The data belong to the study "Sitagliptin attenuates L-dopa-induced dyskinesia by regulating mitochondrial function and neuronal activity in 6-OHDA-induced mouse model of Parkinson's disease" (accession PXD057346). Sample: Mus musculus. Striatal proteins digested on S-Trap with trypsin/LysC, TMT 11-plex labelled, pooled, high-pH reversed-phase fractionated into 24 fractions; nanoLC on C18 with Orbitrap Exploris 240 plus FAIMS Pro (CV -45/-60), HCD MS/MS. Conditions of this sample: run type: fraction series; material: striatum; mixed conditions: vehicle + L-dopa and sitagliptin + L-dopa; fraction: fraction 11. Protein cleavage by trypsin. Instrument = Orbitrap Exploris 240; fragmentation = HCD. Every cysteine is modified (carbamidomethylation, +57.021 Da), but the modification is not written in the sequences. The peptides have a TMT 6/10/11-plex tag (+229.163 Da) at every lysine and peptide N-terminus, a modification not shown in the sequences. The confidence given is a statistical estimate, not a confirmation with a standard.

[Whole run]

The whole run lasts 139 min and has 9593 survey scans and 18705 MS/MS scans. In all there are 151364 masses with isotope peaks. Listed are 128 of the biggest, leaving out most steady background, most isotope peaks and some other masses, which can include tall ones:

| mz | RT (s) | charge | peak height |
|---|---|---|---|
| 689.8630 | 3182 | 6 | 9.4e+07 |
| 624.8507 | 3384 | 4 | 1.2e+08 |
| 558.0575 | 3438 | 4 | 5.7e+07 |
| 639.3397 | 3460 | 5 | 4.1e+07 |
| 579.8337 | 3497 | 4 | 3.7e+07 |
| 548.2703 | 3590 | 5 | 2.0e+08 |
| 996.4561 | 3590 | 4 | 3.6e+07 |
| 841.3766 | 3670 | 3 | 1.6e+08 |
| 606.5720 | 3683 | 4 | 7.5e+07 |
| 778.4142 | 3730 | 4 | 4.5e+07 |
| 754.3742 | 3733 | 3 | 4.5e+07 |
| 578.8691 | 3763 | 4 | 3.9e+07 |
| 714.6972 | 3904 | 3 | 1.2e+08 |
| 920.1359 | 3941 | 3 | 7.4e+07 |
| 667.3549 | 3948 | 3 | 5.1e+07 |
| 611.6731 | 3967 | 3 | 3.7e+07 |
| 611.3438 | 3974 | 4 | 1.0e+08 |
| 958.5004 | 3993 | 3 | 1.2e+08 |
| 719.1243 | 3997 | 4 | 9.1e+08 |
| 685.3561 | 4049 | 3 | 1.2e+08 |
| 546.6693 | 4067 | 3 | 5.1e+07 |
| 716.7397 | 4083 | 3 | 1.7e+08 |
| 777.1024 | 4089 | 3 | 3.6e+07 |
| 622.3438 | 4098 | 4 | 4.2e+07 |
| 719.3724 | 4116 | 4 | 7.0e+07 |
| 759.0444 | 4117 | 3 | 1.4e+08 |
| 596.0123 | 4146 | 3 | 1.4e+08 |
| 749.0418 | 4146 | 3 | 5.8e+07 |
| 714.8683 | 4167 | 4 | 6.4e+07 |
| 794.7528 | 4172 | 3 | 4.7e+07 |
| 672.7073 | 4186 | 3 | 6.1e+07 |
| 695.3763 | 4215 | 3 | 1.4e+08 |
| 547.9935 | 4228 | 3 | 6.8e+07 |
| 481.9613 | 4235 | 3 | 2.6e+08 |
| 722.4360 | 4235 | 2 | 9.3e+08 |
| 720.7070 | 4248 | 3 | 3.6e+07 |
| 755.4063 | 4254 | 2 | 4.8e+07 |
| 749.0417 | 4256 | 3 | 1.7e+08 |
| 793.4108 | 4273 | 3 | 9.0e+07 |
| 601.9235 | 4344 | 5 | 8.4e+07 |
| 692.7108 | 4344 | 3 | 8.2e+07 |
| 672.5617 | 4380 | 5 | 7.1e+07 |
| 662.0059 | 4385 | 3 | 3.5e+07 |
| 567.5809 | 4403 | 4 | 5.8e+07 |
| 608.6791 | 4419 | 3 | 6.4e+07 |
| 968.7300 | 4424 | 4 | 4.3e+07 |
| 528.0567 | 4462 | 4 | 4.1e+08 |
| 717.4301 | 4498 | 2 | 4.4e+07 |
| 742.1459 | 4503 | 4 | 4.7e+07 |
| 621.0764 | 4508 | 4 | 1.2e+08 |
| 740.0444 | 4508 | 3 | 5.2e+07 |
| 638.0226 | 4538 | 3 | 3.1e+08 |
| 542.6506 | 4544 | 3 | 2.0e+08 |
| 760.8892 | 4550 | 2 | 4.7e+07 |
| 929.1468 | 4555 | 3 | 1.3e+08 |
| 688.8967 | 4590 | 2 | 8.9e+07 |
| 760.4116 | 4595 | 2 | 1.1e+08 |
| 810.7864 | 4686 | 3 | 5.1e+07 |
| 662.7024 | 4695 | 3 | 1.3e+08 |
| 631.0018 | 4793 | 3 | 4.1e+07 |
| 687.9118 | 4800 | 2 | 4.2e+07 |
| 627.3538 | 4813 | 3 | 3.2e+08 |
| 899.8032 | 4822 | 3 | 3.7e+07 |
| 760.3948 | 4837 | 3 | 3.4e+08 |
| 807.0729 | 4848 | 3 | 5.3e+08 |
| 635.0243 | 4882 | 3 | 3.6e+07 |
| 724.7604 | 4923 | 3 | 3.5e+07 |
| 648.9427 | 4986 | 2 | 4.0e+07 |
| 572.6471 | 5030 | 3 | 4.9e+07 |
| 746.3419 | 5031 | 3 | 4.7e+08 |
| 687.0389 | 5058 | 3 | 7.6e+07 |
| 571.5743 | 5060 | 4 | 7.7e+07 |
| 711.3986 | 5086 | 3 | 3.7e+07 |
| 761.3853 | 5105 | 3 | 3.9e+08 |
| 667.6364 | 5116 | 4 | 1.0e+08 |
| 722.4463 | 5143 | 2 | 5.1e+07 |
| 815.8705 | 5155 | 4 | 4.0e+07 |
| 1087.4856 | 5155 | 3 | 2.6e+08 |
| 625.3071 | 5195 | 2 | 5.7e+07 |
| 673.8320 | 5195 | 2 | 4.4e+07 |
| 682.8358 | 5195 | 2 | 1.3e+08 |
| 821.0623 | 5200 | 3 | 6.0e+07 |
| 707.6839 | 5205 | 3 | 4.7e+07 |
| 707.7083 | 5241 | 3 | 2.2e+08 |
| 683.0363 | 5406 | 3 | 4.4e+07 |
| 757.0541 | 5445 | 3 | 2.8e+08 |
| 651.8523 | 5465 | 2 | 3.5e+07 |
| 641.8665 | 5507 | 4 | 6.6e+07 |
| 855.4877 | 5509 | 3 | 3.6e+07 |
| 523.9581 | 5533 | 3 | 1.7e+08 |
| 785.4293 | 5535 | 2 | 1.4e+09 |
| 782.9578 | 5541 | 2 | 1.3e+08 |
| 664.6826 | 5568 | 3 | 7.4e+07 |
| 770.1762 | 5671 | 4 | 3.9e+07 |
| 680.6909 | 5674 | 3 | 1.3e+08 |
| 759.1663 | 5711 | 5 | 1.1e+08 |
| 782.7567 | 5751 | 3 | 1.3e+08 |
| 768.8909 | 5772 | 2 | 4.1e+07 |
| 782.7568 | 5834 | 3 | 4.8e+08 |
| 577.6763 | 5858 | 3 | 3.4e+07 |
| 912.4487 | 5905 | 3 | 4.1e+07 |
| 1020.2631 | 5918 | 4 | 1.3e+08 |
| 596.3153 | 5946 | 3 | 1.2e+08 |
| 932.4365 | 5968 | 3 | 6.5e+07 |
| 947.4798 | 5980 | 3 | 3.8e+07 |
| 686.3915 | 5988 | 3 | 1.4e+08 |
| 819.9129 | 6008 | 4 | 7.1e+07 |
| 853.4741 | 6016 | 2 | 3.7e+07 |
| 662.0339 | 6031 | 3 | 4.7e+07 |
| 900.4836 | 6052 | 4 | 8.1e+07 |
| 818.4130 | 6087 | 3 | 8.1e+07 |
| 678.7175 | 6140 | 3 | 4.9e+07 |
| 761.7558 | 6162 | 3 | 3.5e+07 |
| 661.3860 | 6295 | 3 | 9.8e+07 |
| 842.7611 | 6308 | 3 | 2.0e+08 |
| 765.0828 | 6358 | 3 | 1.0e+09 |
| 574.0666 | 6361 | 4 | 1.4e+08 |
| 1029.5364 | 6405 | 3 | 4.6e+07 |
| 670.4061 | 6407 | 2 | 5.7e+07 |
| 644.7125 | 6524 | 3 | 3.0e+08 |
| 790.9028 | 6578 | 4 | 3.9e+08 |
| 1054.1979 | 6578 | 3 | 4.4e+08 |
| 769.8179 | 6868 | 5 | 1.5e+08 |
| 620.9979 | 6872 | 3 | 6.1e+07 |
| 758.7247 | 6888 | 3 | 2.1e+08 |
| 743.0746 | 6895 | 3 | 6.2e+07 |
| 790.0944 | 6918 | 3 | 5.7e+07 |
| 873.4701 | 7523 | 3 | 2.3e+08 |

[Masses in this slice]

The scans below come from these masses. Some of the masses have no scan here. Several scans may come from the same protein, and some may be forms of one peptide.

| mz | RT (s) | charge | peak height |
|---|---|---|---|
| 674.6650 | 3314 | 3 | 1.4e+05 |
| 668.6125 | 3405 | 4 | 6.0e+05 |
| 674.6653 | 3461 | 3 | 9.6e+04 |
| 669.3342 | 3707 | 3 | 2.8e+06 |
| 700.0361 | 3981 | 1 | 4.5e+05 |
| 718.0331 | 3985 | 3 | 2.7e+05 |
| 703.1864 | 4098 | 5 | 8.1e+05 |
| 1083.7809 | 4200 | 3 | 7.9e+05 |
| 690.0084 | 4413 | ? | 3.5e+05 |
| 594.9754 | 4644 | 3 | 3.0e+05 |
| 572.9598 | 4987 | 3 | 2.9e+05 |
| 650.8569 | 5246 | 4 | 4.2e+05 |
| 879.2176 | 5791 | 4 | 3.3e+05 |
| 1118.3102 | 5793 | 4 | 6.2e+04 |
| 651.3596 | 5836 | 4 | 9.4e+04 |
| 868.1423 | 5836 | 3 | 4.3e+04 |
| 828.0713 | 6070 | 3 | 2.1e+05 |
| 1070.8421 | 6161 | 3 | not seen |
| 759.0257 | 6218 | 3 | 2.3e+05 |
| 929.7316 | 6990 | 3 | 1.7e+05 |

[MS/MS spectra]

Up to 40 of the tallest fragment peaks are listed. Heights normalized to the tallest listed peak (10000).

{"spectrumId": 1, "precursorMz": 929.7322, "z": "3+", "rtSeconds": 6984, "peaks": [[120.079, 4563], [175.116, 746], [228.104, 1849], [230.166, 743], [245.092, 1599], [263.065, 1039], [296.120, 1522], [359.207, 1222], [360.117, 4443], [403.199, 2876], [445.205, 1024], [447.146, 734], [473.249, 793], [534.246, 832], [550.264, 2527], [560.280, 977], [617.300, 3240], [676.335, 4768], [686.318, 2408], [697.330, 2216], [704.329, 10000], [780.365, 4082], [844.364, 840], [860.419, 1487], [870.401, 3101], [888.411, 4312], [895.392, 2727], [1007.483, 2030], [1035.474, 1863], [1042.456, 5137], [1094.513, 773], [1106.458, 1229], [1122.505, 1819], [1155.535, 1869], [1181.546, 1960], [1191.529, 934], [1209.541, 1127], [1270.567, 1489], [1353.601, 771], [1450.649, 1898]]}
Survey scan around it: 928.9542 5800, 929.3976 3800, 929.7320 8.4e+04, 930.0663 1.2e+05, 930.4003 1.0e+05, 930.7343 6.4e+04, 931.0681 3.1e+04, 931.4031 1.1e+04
Best candidate: EGGSGSPSFSSPM[+15.9949]DIFDM[+15.9949]FFGGGGR (99%)
From: DnaJ homolog subfamily A member 4 (Dnaja4, Q9JMC3)
What each peak is:
* 175.116 = y1
* 403.199 = y5
* 550.264 = y6
* 697.330 = y7
* 844.364 = y8
* 1106.458 = y10
* 359.207 = b1
* 473.249 = b3
* 560.280 = b4
* 617.300 = b5
* 704.329 = b6
* 888.411 = b8
* 1035.474 = b9
* 1122.505 = b10
* 1209.541 = b11
* 780.365 = y8-CH4SO
* 895.392 = y9-CH4SO
* 1042.456 = y10-CH4SO
* 1155.535 = y11-CH4SO
* 1270.567 = y12-CH4SO
* 686.318 = b6-H2O
* 870.401 = b8-H2O
* 1191.529 = b11-H2O
* 676.335 = a6
* 860.419 = a8
* 1007.483 = a9
* 1094.513 = a10
* 1181.546 = a11
* 245.092 = internal PM[+15.9949]
* 263.065 = internal M[+15.9949]D
* 360.117 = internal PM[+15.9949]D
* 447.146 = internal SPM[+15.9949]D
* 120.079 = F immonium
* 230.166 = cleaved tag

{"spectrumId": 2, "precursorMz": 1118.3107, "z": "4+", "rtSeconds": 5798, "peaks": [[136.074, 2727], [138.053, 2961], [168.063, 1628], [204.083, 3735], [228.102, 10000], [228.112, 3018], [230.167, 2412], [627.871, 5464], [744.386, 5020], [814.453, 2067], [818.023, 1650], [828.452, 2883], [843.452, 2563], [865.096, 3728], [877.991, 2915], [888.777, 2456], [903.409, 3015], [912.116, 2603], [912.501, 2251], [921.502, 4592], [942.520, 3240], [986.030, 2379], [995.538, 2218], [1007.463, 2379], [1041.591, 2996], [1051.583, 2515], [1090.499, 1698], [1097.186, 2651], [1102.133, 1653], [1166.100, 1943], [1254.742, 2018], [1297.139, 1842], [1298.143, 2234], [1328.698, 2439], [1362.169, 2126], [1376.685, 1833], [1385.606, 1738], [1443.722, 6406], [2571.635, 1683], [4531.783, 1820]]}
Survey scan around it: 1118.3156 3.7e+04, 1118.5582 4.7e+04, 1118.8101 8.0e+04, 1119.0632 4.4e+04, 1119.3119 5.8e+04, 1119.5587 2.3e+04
Best candidate: RLGKPEDCAGIVSFLCSEDASYIN[+0.9840]GETVVVGGGTPSRL (85%)
From: Dehydrogenase/reductase SDR family member 4 (Dhrs4, Q99LB2)
What each peak is:
* 744.386 = y8
* 843.452 = y9
* 942.520 = y10
* 1041.591 = y11
* 1328.698 = y14
* 1443.722 = y15
* 1254.742 = b7
* 627.871 = b7++
* 828.452 = b11++
* 877.991 = b12++
* 921.502 = b13++
* 1051.583 = b15++
* 1297.139 = b19++
* 865.096 = b19+++
* 888.777 = b20+++
* 912.501 = b13-H2O++
* 986.030 = b14-H2O++
* 1166.100 = b17-H2O++
* 136.074 = Y immonium
* 230.167 = cleaved tag

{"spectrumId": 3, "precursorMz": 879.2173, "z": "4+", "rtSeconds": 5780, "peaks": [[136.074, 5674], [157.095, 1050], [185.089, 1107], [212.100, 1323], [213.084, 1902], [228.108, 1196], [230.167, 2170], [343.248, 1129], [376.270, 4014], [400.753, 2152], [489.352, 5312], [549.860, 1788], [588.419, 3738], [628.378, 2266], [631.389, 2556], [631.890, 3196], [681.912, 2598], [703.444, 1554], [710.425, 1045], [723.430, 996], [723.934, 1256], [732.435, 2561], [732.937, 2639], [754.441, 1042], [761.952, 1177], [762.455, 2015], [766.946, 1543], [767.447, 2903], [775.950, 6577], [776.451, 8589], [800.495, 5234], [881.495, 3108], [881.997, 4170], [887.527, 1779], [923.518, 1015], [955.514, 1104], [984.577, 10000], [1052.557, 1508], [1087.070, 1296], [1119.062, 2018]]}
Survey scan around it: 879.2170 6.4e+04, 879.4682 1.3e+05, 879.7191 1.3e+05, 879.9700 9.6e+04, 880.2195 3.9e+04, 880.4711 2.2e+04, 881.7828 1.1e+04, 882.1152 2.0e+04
Best candidate: ILGDKLYTTSPNM[+15.9949]EESYLPSPDVLK (99%)
From: Inactive phospholipase C-like protein 2 (Plcl2, Q8K394)
What each peak is:
* 376.270 = y1
* 489.352 = y2
* 588.419 = y3
* 703.444 = y4
* 800.495 = y5
* 400.753 = y5++
* 887.527 = y6
* 984.577 = y7
* 343.248 = b1
* 628.378 = b4
* 549.860 = b6++
* 631.389 = b7++
* 681.912 = b8++
* 732.435 = b9++
* 775.950 = b10++
* 881.495 = b12++
* 723.430 = b9-H2O++
* 766.946 = b10-H2O++
* 1119.062 = b16-NH3++
* 157.095 = internal SP-CO
* 185.089 = internal SP
* 212.100 = internal PN
* 213.084 = internal PD
* 136.074 = Y immonium
* 230.167 = cleaved tag
* 631.890 = b7++ isotope
* 723.934 = b9-H2O++ isotope
* 732.937 = b9++ isotope
* 776.451 = b10++ isotope
* 881.997 = b12++ isotope

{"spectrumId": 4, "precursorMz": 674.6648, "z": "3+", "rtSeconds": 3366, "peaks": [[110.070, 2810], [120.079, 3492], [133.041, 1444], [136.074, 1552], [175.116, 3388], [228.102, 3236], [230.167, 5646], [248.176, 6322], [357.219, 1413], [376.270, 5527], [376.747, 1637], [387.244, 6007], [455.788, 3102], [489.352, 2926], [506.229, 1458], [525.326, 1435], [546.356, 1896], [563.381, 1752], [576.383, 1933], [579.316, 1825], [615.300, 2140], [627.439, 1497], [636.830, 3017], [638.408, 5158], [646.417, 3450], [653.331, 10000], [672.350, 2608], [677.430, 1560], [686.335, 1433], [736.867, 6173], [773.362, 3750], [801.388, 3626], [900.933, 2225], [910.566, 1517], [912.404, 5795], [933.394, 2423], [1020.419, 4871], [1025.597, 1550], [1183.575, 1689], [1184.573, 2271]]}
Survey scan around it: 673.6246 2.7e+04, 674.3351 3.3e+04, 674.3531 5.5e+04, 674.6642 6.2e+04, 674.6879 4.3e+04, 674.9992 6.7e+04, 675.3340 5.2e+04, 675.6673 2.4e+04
Best candidate: VRGLPWSCSAEEVM[+15.9949]R (99%)
From: Heterogeneous nuclear ribonucleoprotein H2 (Hnrnph2, P70333)
What each peak is:
* 175.116 = y1
* 376.747 = b5++
* 1025.597 = b7
* 636.830 = b9++
* 672.350 = b10++
* 736.867 = b11++
* 801.388 = b12++
* 357.219 = y3-CH4SO
* 615.300 = y5-CH4SO
* 686.335 = y6-CH4SO
* 933.394 = y8-CH4SO
* 525.326 = b3-NH3
* 638.408 = b4-NH3
* 653.331 = precursor-CH4SO+++
* 133.041 = C(cam) immonium
* 230.167 = cleaved tag

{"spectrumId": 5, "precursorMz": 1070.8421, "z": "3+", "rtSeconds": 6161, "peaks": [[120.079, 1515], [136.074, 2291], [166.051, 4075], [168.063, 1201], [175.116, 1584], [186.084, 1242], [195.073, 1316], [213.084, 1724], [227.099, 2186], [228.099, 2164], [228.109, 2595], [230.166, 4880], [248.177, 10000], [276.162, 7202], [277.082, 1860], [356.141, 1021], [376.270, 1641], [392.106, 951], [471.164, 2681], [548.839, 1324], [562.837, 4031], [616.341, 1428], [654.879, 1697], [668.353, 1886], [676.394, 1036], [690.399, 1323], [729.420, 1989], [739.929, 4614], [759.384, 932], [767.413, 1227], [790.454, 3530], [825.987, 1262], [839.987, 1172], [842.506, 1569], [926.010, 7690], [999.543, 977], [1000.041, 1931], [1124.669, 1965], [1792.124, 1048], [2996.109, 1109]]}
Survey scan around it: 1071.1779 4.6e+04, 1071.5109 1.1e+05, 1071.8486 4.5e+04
Best candidate: YGAFVKPSAVTVGDFPEEDYGLDEM[+15.9949] (90%)
From: Tubulin-folding cofactor B (Tbcb, Q9D1E6)
What each peak is:
* 166.051 = y1
* 668.353 = b4
* 767.413 = b5
* 1124.669 = b6
* 562.837 = b6++
* 654.879 = b8++
* 690.399 = b9++
* 739.929 = b10++
* 790.454 = b11++
* 839.987 = b12++
* 926.010 = b14++
* 999.543 = b15++
* 277.082 = y2-H2O
* 392.106 = y3-H2O
* 227.099 = internal PE
* 356.141 = internal PEE
* 471.164 = internal PEED
* 120.079 = F immonium
* 136.074 = Y immonium
* 230.166 = cleaved tag
* 1000.041 = b15++ isotope

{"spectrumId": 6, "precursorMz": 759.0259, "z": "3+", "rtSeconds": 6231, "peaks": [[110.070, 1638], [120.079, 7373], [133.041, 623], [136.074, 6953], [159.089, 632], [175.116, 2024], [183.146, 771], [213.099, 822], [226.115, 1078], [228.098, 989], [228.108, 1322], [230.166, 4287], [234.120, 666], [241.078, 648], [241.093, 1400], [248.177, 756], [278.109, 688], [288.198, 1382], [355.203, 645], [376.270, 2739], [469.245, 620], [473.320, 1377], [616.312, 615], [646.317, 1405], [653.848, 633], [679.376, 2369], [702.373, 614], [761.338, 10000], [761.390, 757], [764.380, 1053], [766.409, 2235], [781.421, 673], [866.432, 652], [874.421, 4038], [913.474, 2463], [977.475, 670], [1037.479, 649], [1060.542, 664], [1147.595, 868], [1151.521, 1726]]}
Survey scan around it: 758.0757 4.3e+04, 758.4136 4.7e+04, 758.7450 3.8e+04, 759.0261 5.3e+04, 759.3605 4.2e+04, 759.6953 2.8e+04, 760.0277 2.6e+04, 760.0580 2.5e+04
Best candidate: ATEN[+0.9840]DIYNFFSPLNPM[+15.9949]R (60%)
From: Heterogeneous nuclear ribonucleoprotein H2 (Hnrnph2, P70333), if the peptide is right
What each peak is:
* 175.116 = y1
* 977.475 = y8
* 646.317 = b4
* 761.338 = b5
* 874.421 = b6
* 1037.479 = b7
* 1151.521 = b8
* 355.203 = y3-CH4SO
* 469.245 = y4-CH4SO
* 679.376 = y6-CH4SO
* 766.409 = y7-CH4SO
* 913.474 = y8-CH4SO
* 1060.542 = y9-CH4SO
* 278.109 = internal YN
* 120.079 = F immonium
* 136.074 = Y immonium
* 230.166 = cleaved tag

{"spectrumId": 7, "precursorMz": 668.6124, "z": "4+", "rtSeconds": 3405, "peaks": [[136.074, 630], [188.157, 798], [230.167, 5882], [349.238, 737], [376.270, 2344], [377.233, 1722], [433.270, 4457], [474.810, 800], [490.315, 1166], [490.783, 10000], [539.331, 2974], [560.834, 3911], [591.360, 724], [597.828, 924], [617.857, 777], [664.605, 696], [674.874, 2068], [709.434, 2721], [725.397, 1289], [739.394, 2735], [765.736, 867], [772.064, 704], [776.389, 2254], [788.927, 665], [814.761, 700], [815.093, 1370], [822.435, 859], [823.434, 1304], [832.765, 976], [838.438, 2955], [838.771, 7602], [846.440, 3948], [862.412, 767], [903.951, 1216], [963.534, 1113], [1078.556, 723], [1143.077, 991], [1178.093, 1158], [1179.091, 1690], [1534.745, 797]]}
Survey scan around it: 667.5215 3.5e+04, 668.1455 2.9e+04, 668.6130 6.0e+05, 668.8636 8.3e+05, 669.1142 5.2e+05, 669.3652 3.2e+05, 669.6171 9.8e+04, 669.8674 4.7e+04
Best candidate: FLTKGDNNEVDDRGLYK (99%)
From: Signal peptidase complex catalytic subunit SEC11C (Sec11c, Q9D8V7)
What each peak is:
* 376.270 = y1
* 539.331 = y2
* 709.434 = y4
* 433.270 = y5++
* 490.783 = y6++
* 597.828 = y8++
* 776.389 = y11++
* 862.412 = y13++
* 765.736 = y16+++
* 377.233 = b1
* 490.315 = b2
* 591.360 = b3
* 474.810 = b4++
* 560.834 = b6++
* 617.857 = b7++
* 674.874 = b8++
* 739.394 = b9++
* 788.927 = b10++
* 846.440 = b11++
* 903.951 = b12++
* 963.534 = y6-NH3
* 1078.556 = y7-NH3
* 1534.745 = y11-NH3
* 349.238 = a1
* 136.074 = Y immonium
* 230.167 = cleaved tag

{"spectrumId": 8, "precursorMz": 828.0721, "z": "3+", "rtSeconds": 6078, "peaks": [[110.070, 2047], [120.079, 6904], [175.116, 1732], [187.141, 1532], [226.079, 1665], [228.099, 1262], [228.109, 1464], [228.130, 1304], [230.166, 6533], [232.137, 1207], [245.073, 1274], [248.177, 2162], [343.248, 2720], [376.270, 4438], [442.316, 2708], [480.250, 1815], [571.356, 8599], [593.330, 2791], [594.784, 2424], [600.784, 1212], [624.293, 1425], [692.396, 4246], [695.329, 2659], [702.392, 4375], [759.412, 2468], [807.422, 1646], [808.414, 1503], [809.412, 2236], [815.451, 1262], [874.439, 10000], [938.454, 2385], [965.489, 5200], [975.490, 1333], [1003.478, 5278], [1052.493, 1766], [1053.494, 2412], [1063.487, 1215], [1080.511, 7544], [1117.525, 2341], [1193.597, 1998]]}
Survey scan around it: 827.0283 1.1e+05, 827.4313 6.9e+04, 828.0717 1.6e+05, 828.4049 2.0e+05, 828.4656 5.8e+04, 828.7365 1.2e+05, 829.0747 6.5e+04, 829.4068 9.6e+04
Best candidate: IVEMGDENATLDGTDVLFTGR (99%)
From: Putative hydrolase DDAH2 (Ddah2, Q99LD8)
What each peak is:
* 175.116 = y1
* 232.137 = y2
* 480.250 = y4
* 593.330 = y5
* 692.396 = y6
* 807.422 = y7
* 965.489 = y9
* 1080.511 = y10
* 1193.597 = y11
* 343.248 = b1
* 442.316 = b2
* 571.356 = b3
* 702.392 = b4
* 759.412 = b5
* 874.439 = b6
* 1003.478 = b7
* 1117.525 = b8
* 1063.487 = y10-NH3
* 975.490 = a7
* 245.073 = internal DE
* 120.079 = F immonium
* 230.166 = cleaved tag

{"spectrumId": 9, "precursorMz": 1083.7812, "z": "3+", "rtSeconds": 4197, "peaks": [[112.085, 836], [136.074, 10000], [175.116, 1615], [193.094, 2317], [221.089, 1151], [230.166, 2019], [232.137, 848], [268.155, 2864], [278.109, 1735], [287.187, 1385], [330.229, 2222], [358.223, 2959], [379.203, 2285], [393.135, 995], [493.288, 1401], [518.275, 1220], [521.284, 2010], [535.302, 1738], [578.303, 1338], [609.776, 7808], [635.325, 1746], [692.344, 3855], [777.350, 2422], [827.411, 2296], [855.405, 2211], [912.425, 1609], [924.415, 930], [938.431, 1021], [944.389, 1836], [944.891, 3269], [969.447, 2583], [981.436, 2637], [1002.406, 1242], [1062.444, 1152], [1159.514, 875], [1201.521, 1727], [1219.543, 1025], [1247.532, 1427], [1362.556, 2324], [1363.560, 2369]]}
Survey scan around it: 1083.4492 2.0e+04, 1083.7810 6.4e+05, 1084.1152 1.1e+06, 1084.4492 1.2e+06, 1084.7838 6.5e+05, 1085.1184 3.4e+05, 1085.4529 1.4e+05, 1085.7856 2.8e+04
Best candidate: GAYGGGYGGYDDYGGYNDGYGFGSDRFGR (99%)
From: Heterogeneous nuclear ribonucleoprotein H2 (Hnrnph2, P70333)
What each peak is:
* 175.116 = y1
* 232.137 = y2
* 379.203 = y3
* 535.302 = y4
* 268.155 = y4++
* 609.776 = y11++
* 944.389 = y17++
* 287.187 = b1
* 358.223 = b2
* 521.284 = b3
* 578.303 = b4
* 635.325 = b5
* 692.344 = b6
* 855.405 = b7
* 912.425 = b8
* 969.447 = b9
* 1247.532 = b11
* 1362.556 = b12
* 518.275 = y4-NH3
* 777.350 = y7-NH3
* 924.415 = y8-NH3
* 981.436 = y9-NH3
* 1201.521 = y11-NH3
* 330.229 = a2
* 493.288 = a3
* 827.411 = a7
* 1219.543 = a11
* 193.094 = internal YG-CO
* 221.089 = internal YG
* 278.109 = internal YN
* 393.135 = internal YND
* 112.085 = R-NH3 immonium
* 136.074 = Y immonium
* 230.166 = cleaved tag
* 944.891 = y17++ isotope
* 1363.560 = b12 isotope

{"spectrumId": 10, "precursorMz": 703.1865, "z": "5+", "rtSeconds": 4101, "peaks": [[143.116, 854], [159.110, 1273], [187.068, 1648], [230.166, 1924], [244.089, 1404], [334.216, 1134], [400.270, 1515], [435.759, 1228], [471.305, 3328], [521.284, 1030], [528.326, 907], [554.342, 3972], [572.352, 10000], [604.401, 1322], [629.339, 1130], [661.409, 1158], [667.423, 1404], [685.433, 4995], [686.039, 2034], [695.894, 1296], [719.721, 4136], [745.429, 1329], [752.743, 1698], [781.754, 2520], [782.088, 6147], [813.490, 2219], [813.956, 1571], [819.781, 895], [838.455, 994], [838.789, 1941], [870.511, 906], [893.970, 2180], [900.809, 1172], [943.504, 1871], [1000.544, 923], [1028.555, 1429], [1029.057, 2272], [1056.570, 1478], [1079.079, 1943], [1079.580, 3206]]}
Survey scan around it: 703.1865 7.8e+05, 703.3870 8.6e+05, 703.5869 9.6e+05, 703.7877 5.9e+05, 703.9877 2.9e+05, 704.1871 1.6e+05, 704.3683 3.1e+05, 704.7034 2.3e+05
Best candidate: AVATLQGEGLSVTGIVCHVGKAEDREK (99%)
From: Dehydrogenase/reductase SDR family member 4 (Dhrs4, Q99LB2)
What each peak is:
* 661.409 = y3
* 695.894 = y8++
* 745.429 = y9++
* 813.956 = y10++
* 893.970 = y11++
* 943.504 = y12++
* 629.339 = y12+++
* 1028.555 = y14++
* 686.039 = y14+++
* 1079.079 = y15++
* 719.721 = y15+++
* 752.743 = y16+++
* 781.754 = y17+++
* 838.455 = y19+++
* 400.270 = b2
* 471.305 = b3
* 572.352 = b4
* 685.433 = b5
* 813.490 = b6
* 870.511 = b7
* 1056.570 = b9
* 554.342 = b4-H2O
* 667.423 = b5-H2O
* 187.068 = internal GE
* 244.089 = internal GEG
* 230.166 = cleaved tag
* 782.088 = y17+++ isotope
* 838.789 = y19+++ isotope
* 1029.057 = y14++ isotope
* 1079.580 = y15++ isotope

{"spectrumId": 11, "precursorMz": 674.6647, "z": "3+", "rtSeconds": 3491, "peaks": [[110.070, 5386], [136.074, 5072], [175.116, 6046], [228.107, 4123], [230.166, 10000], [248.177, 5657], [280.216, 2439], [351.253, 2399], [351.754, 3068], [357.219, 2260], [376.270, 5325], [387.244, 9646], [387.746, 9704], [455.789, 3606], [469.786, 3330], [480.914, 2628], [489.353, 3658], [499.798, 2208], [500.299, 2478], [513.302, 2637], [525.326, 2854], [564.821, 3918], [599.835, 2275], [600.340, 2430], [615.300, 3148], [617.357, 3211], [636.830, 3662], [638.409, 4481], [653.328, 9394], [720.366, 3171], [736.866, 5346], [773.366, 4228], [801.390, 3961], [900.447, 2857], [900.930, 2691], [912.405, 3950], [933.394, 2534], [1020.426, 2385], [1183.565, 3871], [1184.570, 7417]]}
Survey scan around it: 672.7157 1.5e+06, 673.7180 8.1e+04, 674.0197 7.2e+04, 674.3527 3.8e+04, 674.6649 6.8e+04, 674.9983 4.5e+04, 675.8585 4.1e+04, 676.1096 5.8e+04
The same precursor as scan 4, but 2 min later. The peaks in common include that scan's b9++, b11++, b12++ and y1.
Best candidate: VRGLPWSCSAEEVM[+15.9949]R (90%)
From: Heterogeneous nuclear ribonucleoprotein H2 (Hnrnph2, P70333)
What each peak is:
* 175.116 = y1
* 469.786 = b6++
* 513.302 = b7++
* 636.830 = b9++
* 736.866 = b11++
* 801.390 = b12++
* 357.219 = y3-CH4SO
* 615.300 = y5-CH4SO
* 773.366 = y7-CH4SO
* 933.394 = y8-CH4SO
* 1020.426 = y9-CH4SO
* 525.326 = b3-NH3
* 638.409 = b4-NH3
* 653.328 = precursor-CH4SO+++
* 230.166 = cleaved tag

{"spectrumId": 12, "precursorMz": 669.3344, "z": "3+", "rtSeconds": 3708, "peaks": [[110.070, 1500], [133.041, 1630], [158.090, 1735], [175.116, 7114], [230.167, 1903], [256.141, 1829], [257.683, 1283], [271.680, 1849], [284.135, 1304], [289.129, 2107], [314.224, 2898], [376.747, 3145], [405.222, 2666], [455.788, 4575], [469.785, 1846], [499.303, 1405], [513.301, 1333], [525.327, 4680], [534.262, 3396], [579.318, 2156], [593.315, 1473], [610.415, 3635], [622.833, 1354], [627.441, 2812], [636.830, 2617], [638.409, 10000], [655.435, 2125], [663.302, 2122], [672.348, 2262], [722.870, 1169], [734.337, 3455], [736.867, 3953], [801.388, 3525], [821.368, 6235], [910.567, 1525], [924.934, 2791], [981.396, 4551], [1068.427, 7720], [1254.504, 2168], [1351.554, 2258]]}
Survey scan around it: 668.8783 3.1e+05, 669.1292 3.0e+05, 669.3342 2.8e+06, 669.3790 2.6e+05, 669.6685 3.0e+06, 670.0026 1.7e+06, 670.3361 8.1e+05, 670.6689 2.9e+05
Compared with scan 11, the neutral mass is about 15.99 Da lighter. Recurring here: that scan's b6++, b7++, b9++, b11++, b12++ and y1.
Best candidate: VRGLPWSCSAEEVMR (99%)
From: Heterogeneous nuclear ribonucleoprotein H2 (Hnrnph2, P70333)
What each peak is:
* 175.116 = y1
* 405.222 = y3
* 534.262 = y4
* 663.302 = y5
* 734.337 = y6
* 821.368 = y7
* 981.396 = y8
* 1068.427 = y9
* 1254.504 = y10
* 1351.554 = y11
* 271.680 = b3++
* 655.435 = b4
* 376.747 = b5++
* 469.785 = b6++
* 513.301 = b7++
* 593.315 = b8++
* 636.830 = b9++
* 672.348 = b10++
* 736.867 = b11++
* 801.388 = b12++
* 158.090 = y1-NH3
* 289.129 = y2-NH3
* 525.327 = b3-NH3
* 638.409 = b4-NH3
* 627.441 = a4
* 256.141 = internal PW-CO
* 284.135 = internal PW
* 133.041 = C(cam) immonium
* 230.167 = cleaved tag

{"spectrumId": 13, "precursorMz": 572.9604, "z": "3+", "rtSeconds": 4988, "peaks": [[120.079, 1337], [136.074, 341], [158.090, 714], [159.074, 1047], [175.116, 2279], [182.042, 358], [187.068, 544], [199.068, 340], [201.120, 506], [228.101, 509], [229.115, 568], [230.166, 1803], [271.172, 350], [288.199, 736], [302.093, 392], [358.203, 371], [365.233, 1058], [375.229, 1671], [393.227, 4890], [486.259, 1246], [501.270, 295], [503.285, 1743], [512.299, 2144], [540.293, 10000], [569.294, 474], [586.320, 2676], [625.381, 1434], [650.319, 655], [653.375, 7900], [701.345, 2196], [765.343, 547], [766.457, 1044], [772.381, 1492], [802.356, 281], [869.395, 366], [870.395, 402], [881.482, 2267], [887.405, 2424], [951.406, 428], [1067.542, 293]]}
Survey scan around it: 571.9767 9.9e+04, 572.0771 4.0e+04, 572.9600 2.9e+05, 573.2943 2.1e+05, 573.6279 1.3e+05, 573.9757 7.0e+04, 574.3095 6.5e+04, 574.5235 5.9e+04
Best candidate: YFLLDADM[+15.9949]QSLR (99%)
From: Inactive phospholipase C-like protein 2 (Plcl2, Q8K394)
What each peak is:
* 175.116 = y1
* 288.199 = y2
* 375.229 = y3
* 503.285 = y4
* 650.319 = y5
* 765.343 = y6
* 951.406 = y8
* 393.227 = b1
* 540.293 = b2
* 653.375 = b3
* 766.457 = b4
* 881.482 = b5
* 1067.542 = b7
* 158.090 = y1-NH3
* 271.172 = y2-NH3
* 358.203 = y3-NH3
* 486.259 = y4-NH3
* 586.320 = y5-CH4SO
* 701.345 = y6-CH4SO
* 772.381 = y7-CH4SO
* 887.405 = y8-CH4SO
* 365.233 = a1
* 512.299 = a2
* 625.381 = a3
* 159.074 = internal DA-CO
* 187.068 = internal DA
* 201.120 = internal SL
* 229.115 = internal LD
* 302.093 = internal DAD
* 120.079 = F immonium
* 136.074 = Y immonium
* 230.166 = cleaved tag

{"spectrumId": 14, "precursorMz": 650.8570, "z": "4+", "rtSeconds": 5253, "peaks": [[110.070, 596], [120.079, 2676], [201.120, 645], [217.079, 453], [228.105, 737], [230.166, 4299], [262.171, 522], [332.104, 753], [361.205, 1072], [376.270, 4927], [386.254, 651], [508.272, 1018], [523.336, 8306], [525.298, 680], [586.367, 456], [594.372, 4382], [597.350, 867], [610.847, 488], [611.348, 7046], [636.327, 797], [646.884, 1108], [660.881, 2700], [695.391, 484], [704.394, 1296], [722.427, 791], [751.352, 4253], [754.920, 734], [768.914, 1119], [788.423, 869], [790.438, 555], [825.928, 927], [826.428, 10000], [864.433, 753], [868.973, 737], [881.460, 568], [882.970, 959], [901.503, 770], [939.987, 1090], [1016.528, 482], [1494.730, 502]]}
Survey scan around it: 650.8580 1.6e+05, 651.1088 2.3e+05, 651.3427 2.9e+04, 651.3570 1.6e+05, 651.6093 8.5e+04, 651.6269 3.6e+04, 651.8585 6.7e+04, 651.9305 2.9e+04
Best candidate: MFQDIKVSEDLNQAFK (99%)
From: Cullin-5 (Cul5, Q9D5V5)
What each peak is:
* 376.270 = y1
* 523.336 = y2
* 262.171 = y2++
* 594.372 = y3
* 722.427 = y4
* 361.205 = b1
* 508.272 = b2
* 636.327 = b3
* 751.352 = b4
* 864.433 = b5
* 611.348 = b6++
* 660.881 = b7++
* 704.394 = b8++
* 768.914 = b9++
* 826.428 = b10++
* 882.970 = b11++
* 939.987 = b12++
* 695.391 = b8-H2O++
* 217.079 = internal SE
* 332.104 = internal SED
* 586.367 = internal DIK
* 120.079 = F immonium
* 230.166 = cleaved tag

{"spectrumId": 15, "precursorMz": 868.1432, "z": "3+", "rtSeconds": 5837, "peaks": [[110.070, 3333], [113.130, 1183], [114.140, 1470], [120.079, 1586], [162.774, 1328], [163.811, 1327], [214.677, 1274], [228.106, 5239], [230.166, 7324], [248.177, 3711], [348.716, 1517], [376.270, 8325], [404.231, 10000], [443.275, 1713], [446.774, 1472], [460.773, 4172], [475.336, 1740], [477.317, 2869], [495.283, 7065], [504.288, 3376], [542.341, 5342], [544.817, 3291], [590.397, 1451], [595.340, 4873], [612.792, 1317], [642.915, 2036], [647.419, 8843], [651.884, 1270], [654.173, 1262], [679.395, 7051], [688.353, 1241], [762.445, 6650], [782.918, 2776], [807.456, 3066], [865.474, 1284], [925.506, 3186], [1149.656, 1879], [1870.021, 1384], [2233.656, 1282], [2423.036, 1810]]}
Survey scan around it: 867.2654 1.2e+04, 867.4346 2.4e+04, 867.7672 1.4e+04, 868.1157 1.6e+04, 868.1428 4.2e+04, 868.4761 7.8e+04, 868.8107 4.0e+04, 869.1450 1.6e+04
Best candidate: NVVHQLSVTLEDLYN[+0.9840]GITK (90%)
From: DnaJ homolog subfamily A member 4 (Dnaja4, Q9JMC3)
What each peak is:
* 376.270 = y1
* 477.317 = y2
* 590.397 = y3
* 647.419 = y4
* 762.445 = y5
* 925.506 = y6
* 443.275 = b2
* 542.341 = b3
* 679.395 = b4
* 807.456 = b5
* 404.231 = b5++
* 460.773 = b6++
* 504.288 = b7++
* 782.918 = b12++
* 495.283 = b7-H2O++
* 544.817 = b8-H2O++
* 595.340 = b9-H2O++
* 651.884 = b10-H2O++
* 110.070 = H immonium
* 230.166 = cleaved tag

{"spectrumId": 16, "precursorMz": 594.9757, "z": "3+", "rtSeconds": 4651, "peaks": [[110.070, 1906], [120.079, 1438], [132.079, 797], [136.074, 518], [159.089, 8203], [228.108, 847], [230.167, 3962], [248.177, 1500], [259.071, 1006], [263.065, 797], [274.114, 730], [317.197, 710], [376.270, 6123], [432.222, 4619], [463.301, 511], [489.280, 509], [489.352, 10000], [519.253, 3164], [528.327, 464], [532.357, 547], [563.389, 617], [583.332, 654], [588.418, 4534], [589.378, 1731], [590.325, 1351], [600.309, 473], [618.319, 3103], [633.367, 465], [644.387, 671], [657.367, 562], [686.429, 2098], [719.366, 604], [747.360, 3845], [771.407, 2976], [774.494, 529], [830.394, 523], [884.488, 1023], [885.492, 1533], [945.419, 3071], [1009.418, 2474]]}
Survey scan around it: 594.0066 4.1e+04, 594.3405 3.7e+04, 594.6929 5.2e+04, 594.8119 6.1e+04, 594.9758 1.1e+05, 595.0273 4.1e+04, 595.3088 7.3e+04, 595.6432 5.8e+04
Best candidate: SN[+0.9840]SVEM[+15.9949]DWVLK (99%)
From: Heterogeneous nuclear ribonucleoprotein H2 (Hnrnph2, P70333)
What each peak is:
* 376.270 = y1
* 489.352 = y2
* 588.418 = y3
* 774.494 = y4
* 317.197 = b1
* 432.222 = b2
* 519.253 = b3
* 618.319 = b4
* 747.360 = b5
* 1009.418 = b7
* 600.309 = b4-H2O
* 830.394 = b6-CH4SO
* 945.419 = b7-CH4SO
* 590.325 = a4
* 719.366 = a5
* 263.065 = internal M[+15.9949]D
* 159.089 = W immonium
* 230.167 = cleaved tag

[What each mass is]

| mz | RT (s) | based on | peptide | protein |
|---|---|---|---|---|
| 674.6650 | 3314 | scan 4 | VRGLPWSCSAEEVM[+15.9949]R | Hnrnph2 |
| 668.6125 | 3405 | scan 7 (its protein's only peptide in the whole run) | FLTKGDNNEVDDRGLYK | Sec11c (rests on one peptide) |
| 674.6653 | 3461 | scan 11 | VRGLPWSCSAEEVM[+15.9949]R | Hnrnph2 |
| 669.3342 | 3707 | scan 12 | VRGLPWSCSAEEVMR | Hnrnph2 |
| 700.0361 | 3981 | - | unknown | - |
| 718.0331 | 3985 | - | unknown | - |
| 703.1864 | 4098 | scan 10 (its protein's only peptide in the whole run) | AVATLQGEGLSVTGIVCHVGKAEDREK | Dhrs4 (rests on one peptide) |
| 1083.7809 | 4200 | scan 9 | GAYGGGYGGYDDYGGYNDGYGFGSDRFGR | Hnrnph2 |
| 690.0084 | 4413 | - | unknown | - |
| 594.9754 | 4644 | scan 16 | SN[+0.9840]SVEM[+15.9949]DWVLK | Hnrnph2 |
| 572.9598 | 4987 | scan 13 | YFLLDADM[+15.9949]QSLR | Plcl2 |
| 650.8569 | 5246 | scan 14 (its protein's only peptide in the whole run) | MFQDIKVSEDLNQAFK | Cul5 (rests on one peptide) |
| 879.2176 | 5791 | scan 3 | ILGDKLYTTSPNM[+15.9949]EESYLPSPDVLK | Plcl2 |
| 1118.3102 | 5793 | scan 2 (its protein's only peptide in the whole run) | RLGKPEDCAGIVSFLCSEDASYIN[+0.9840]GETVVVGGGTPSRL | Dhrs4 (rests on one peptide) |
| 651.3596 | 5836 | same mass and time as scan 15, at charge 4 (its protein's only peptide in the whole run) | NVVHQLSVTLEDLYN[+0.9840]GITK | Dnaja4 (rests on one peptide) |
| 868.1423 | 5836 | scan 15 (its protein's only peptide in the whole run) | NVVHQLSVTLEDLYN[+0.9840]GITK | Dnaja4 (rests on one peptide) |
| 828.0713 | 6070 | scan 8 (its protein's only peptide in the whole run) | IVEMGDENATLDGTDVLFTGR | Ddah2 (rests on one peptide) |
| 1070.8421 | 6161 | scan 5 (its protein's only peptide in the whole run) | YGAFVKPSAVTVGDFPEEDYGLDEM[+15.9949] | Tbcb (rests on one peptide) |
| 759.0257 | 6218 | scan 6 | ATEN[+0.9840]DIYNFFSPLNPM[+15.9949]R (uncertain) | Hnrnph2, if the peptide is right |
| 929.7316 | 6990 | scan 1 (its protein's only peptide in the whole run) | EGGSGSPSFSSPM[+15.9949]DIFDM[+15.9949]FFGGGGR | Dnaja4 (rests on one peptide) |

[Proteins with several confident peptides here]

- Scans 1 and 15: 2 peptides of DnaJ homolog subfamily A member 4 (Dnaja4, Q9JMC3). These scans cover residues 74-98 and 107-125 of its 397 residues.
- Scans 2 and 10: 2 peptides of Dehydrogenase/reductase SDR family member 4 (Dhrs4, Q99LB2). These scans cover residues 73-99 and 242-279 of its 279 residues.
- Scans 3 and 13: 2 peptides of Inactive phospholipase C-like protein 2 (Plcl2, Q8K394). These scans cover residues 163-174 and 539-563 of its 1128 residues.
- Scans 4, 9, 11, 12 and 16: 3 peptides of Heterogeneous nuclear ribonucleoprotein H2 (Hnrnph2, P70333). These scans cover residues 15-29, 88-98 and 234-262 of its 449 residues. Scan 6 may belong here too.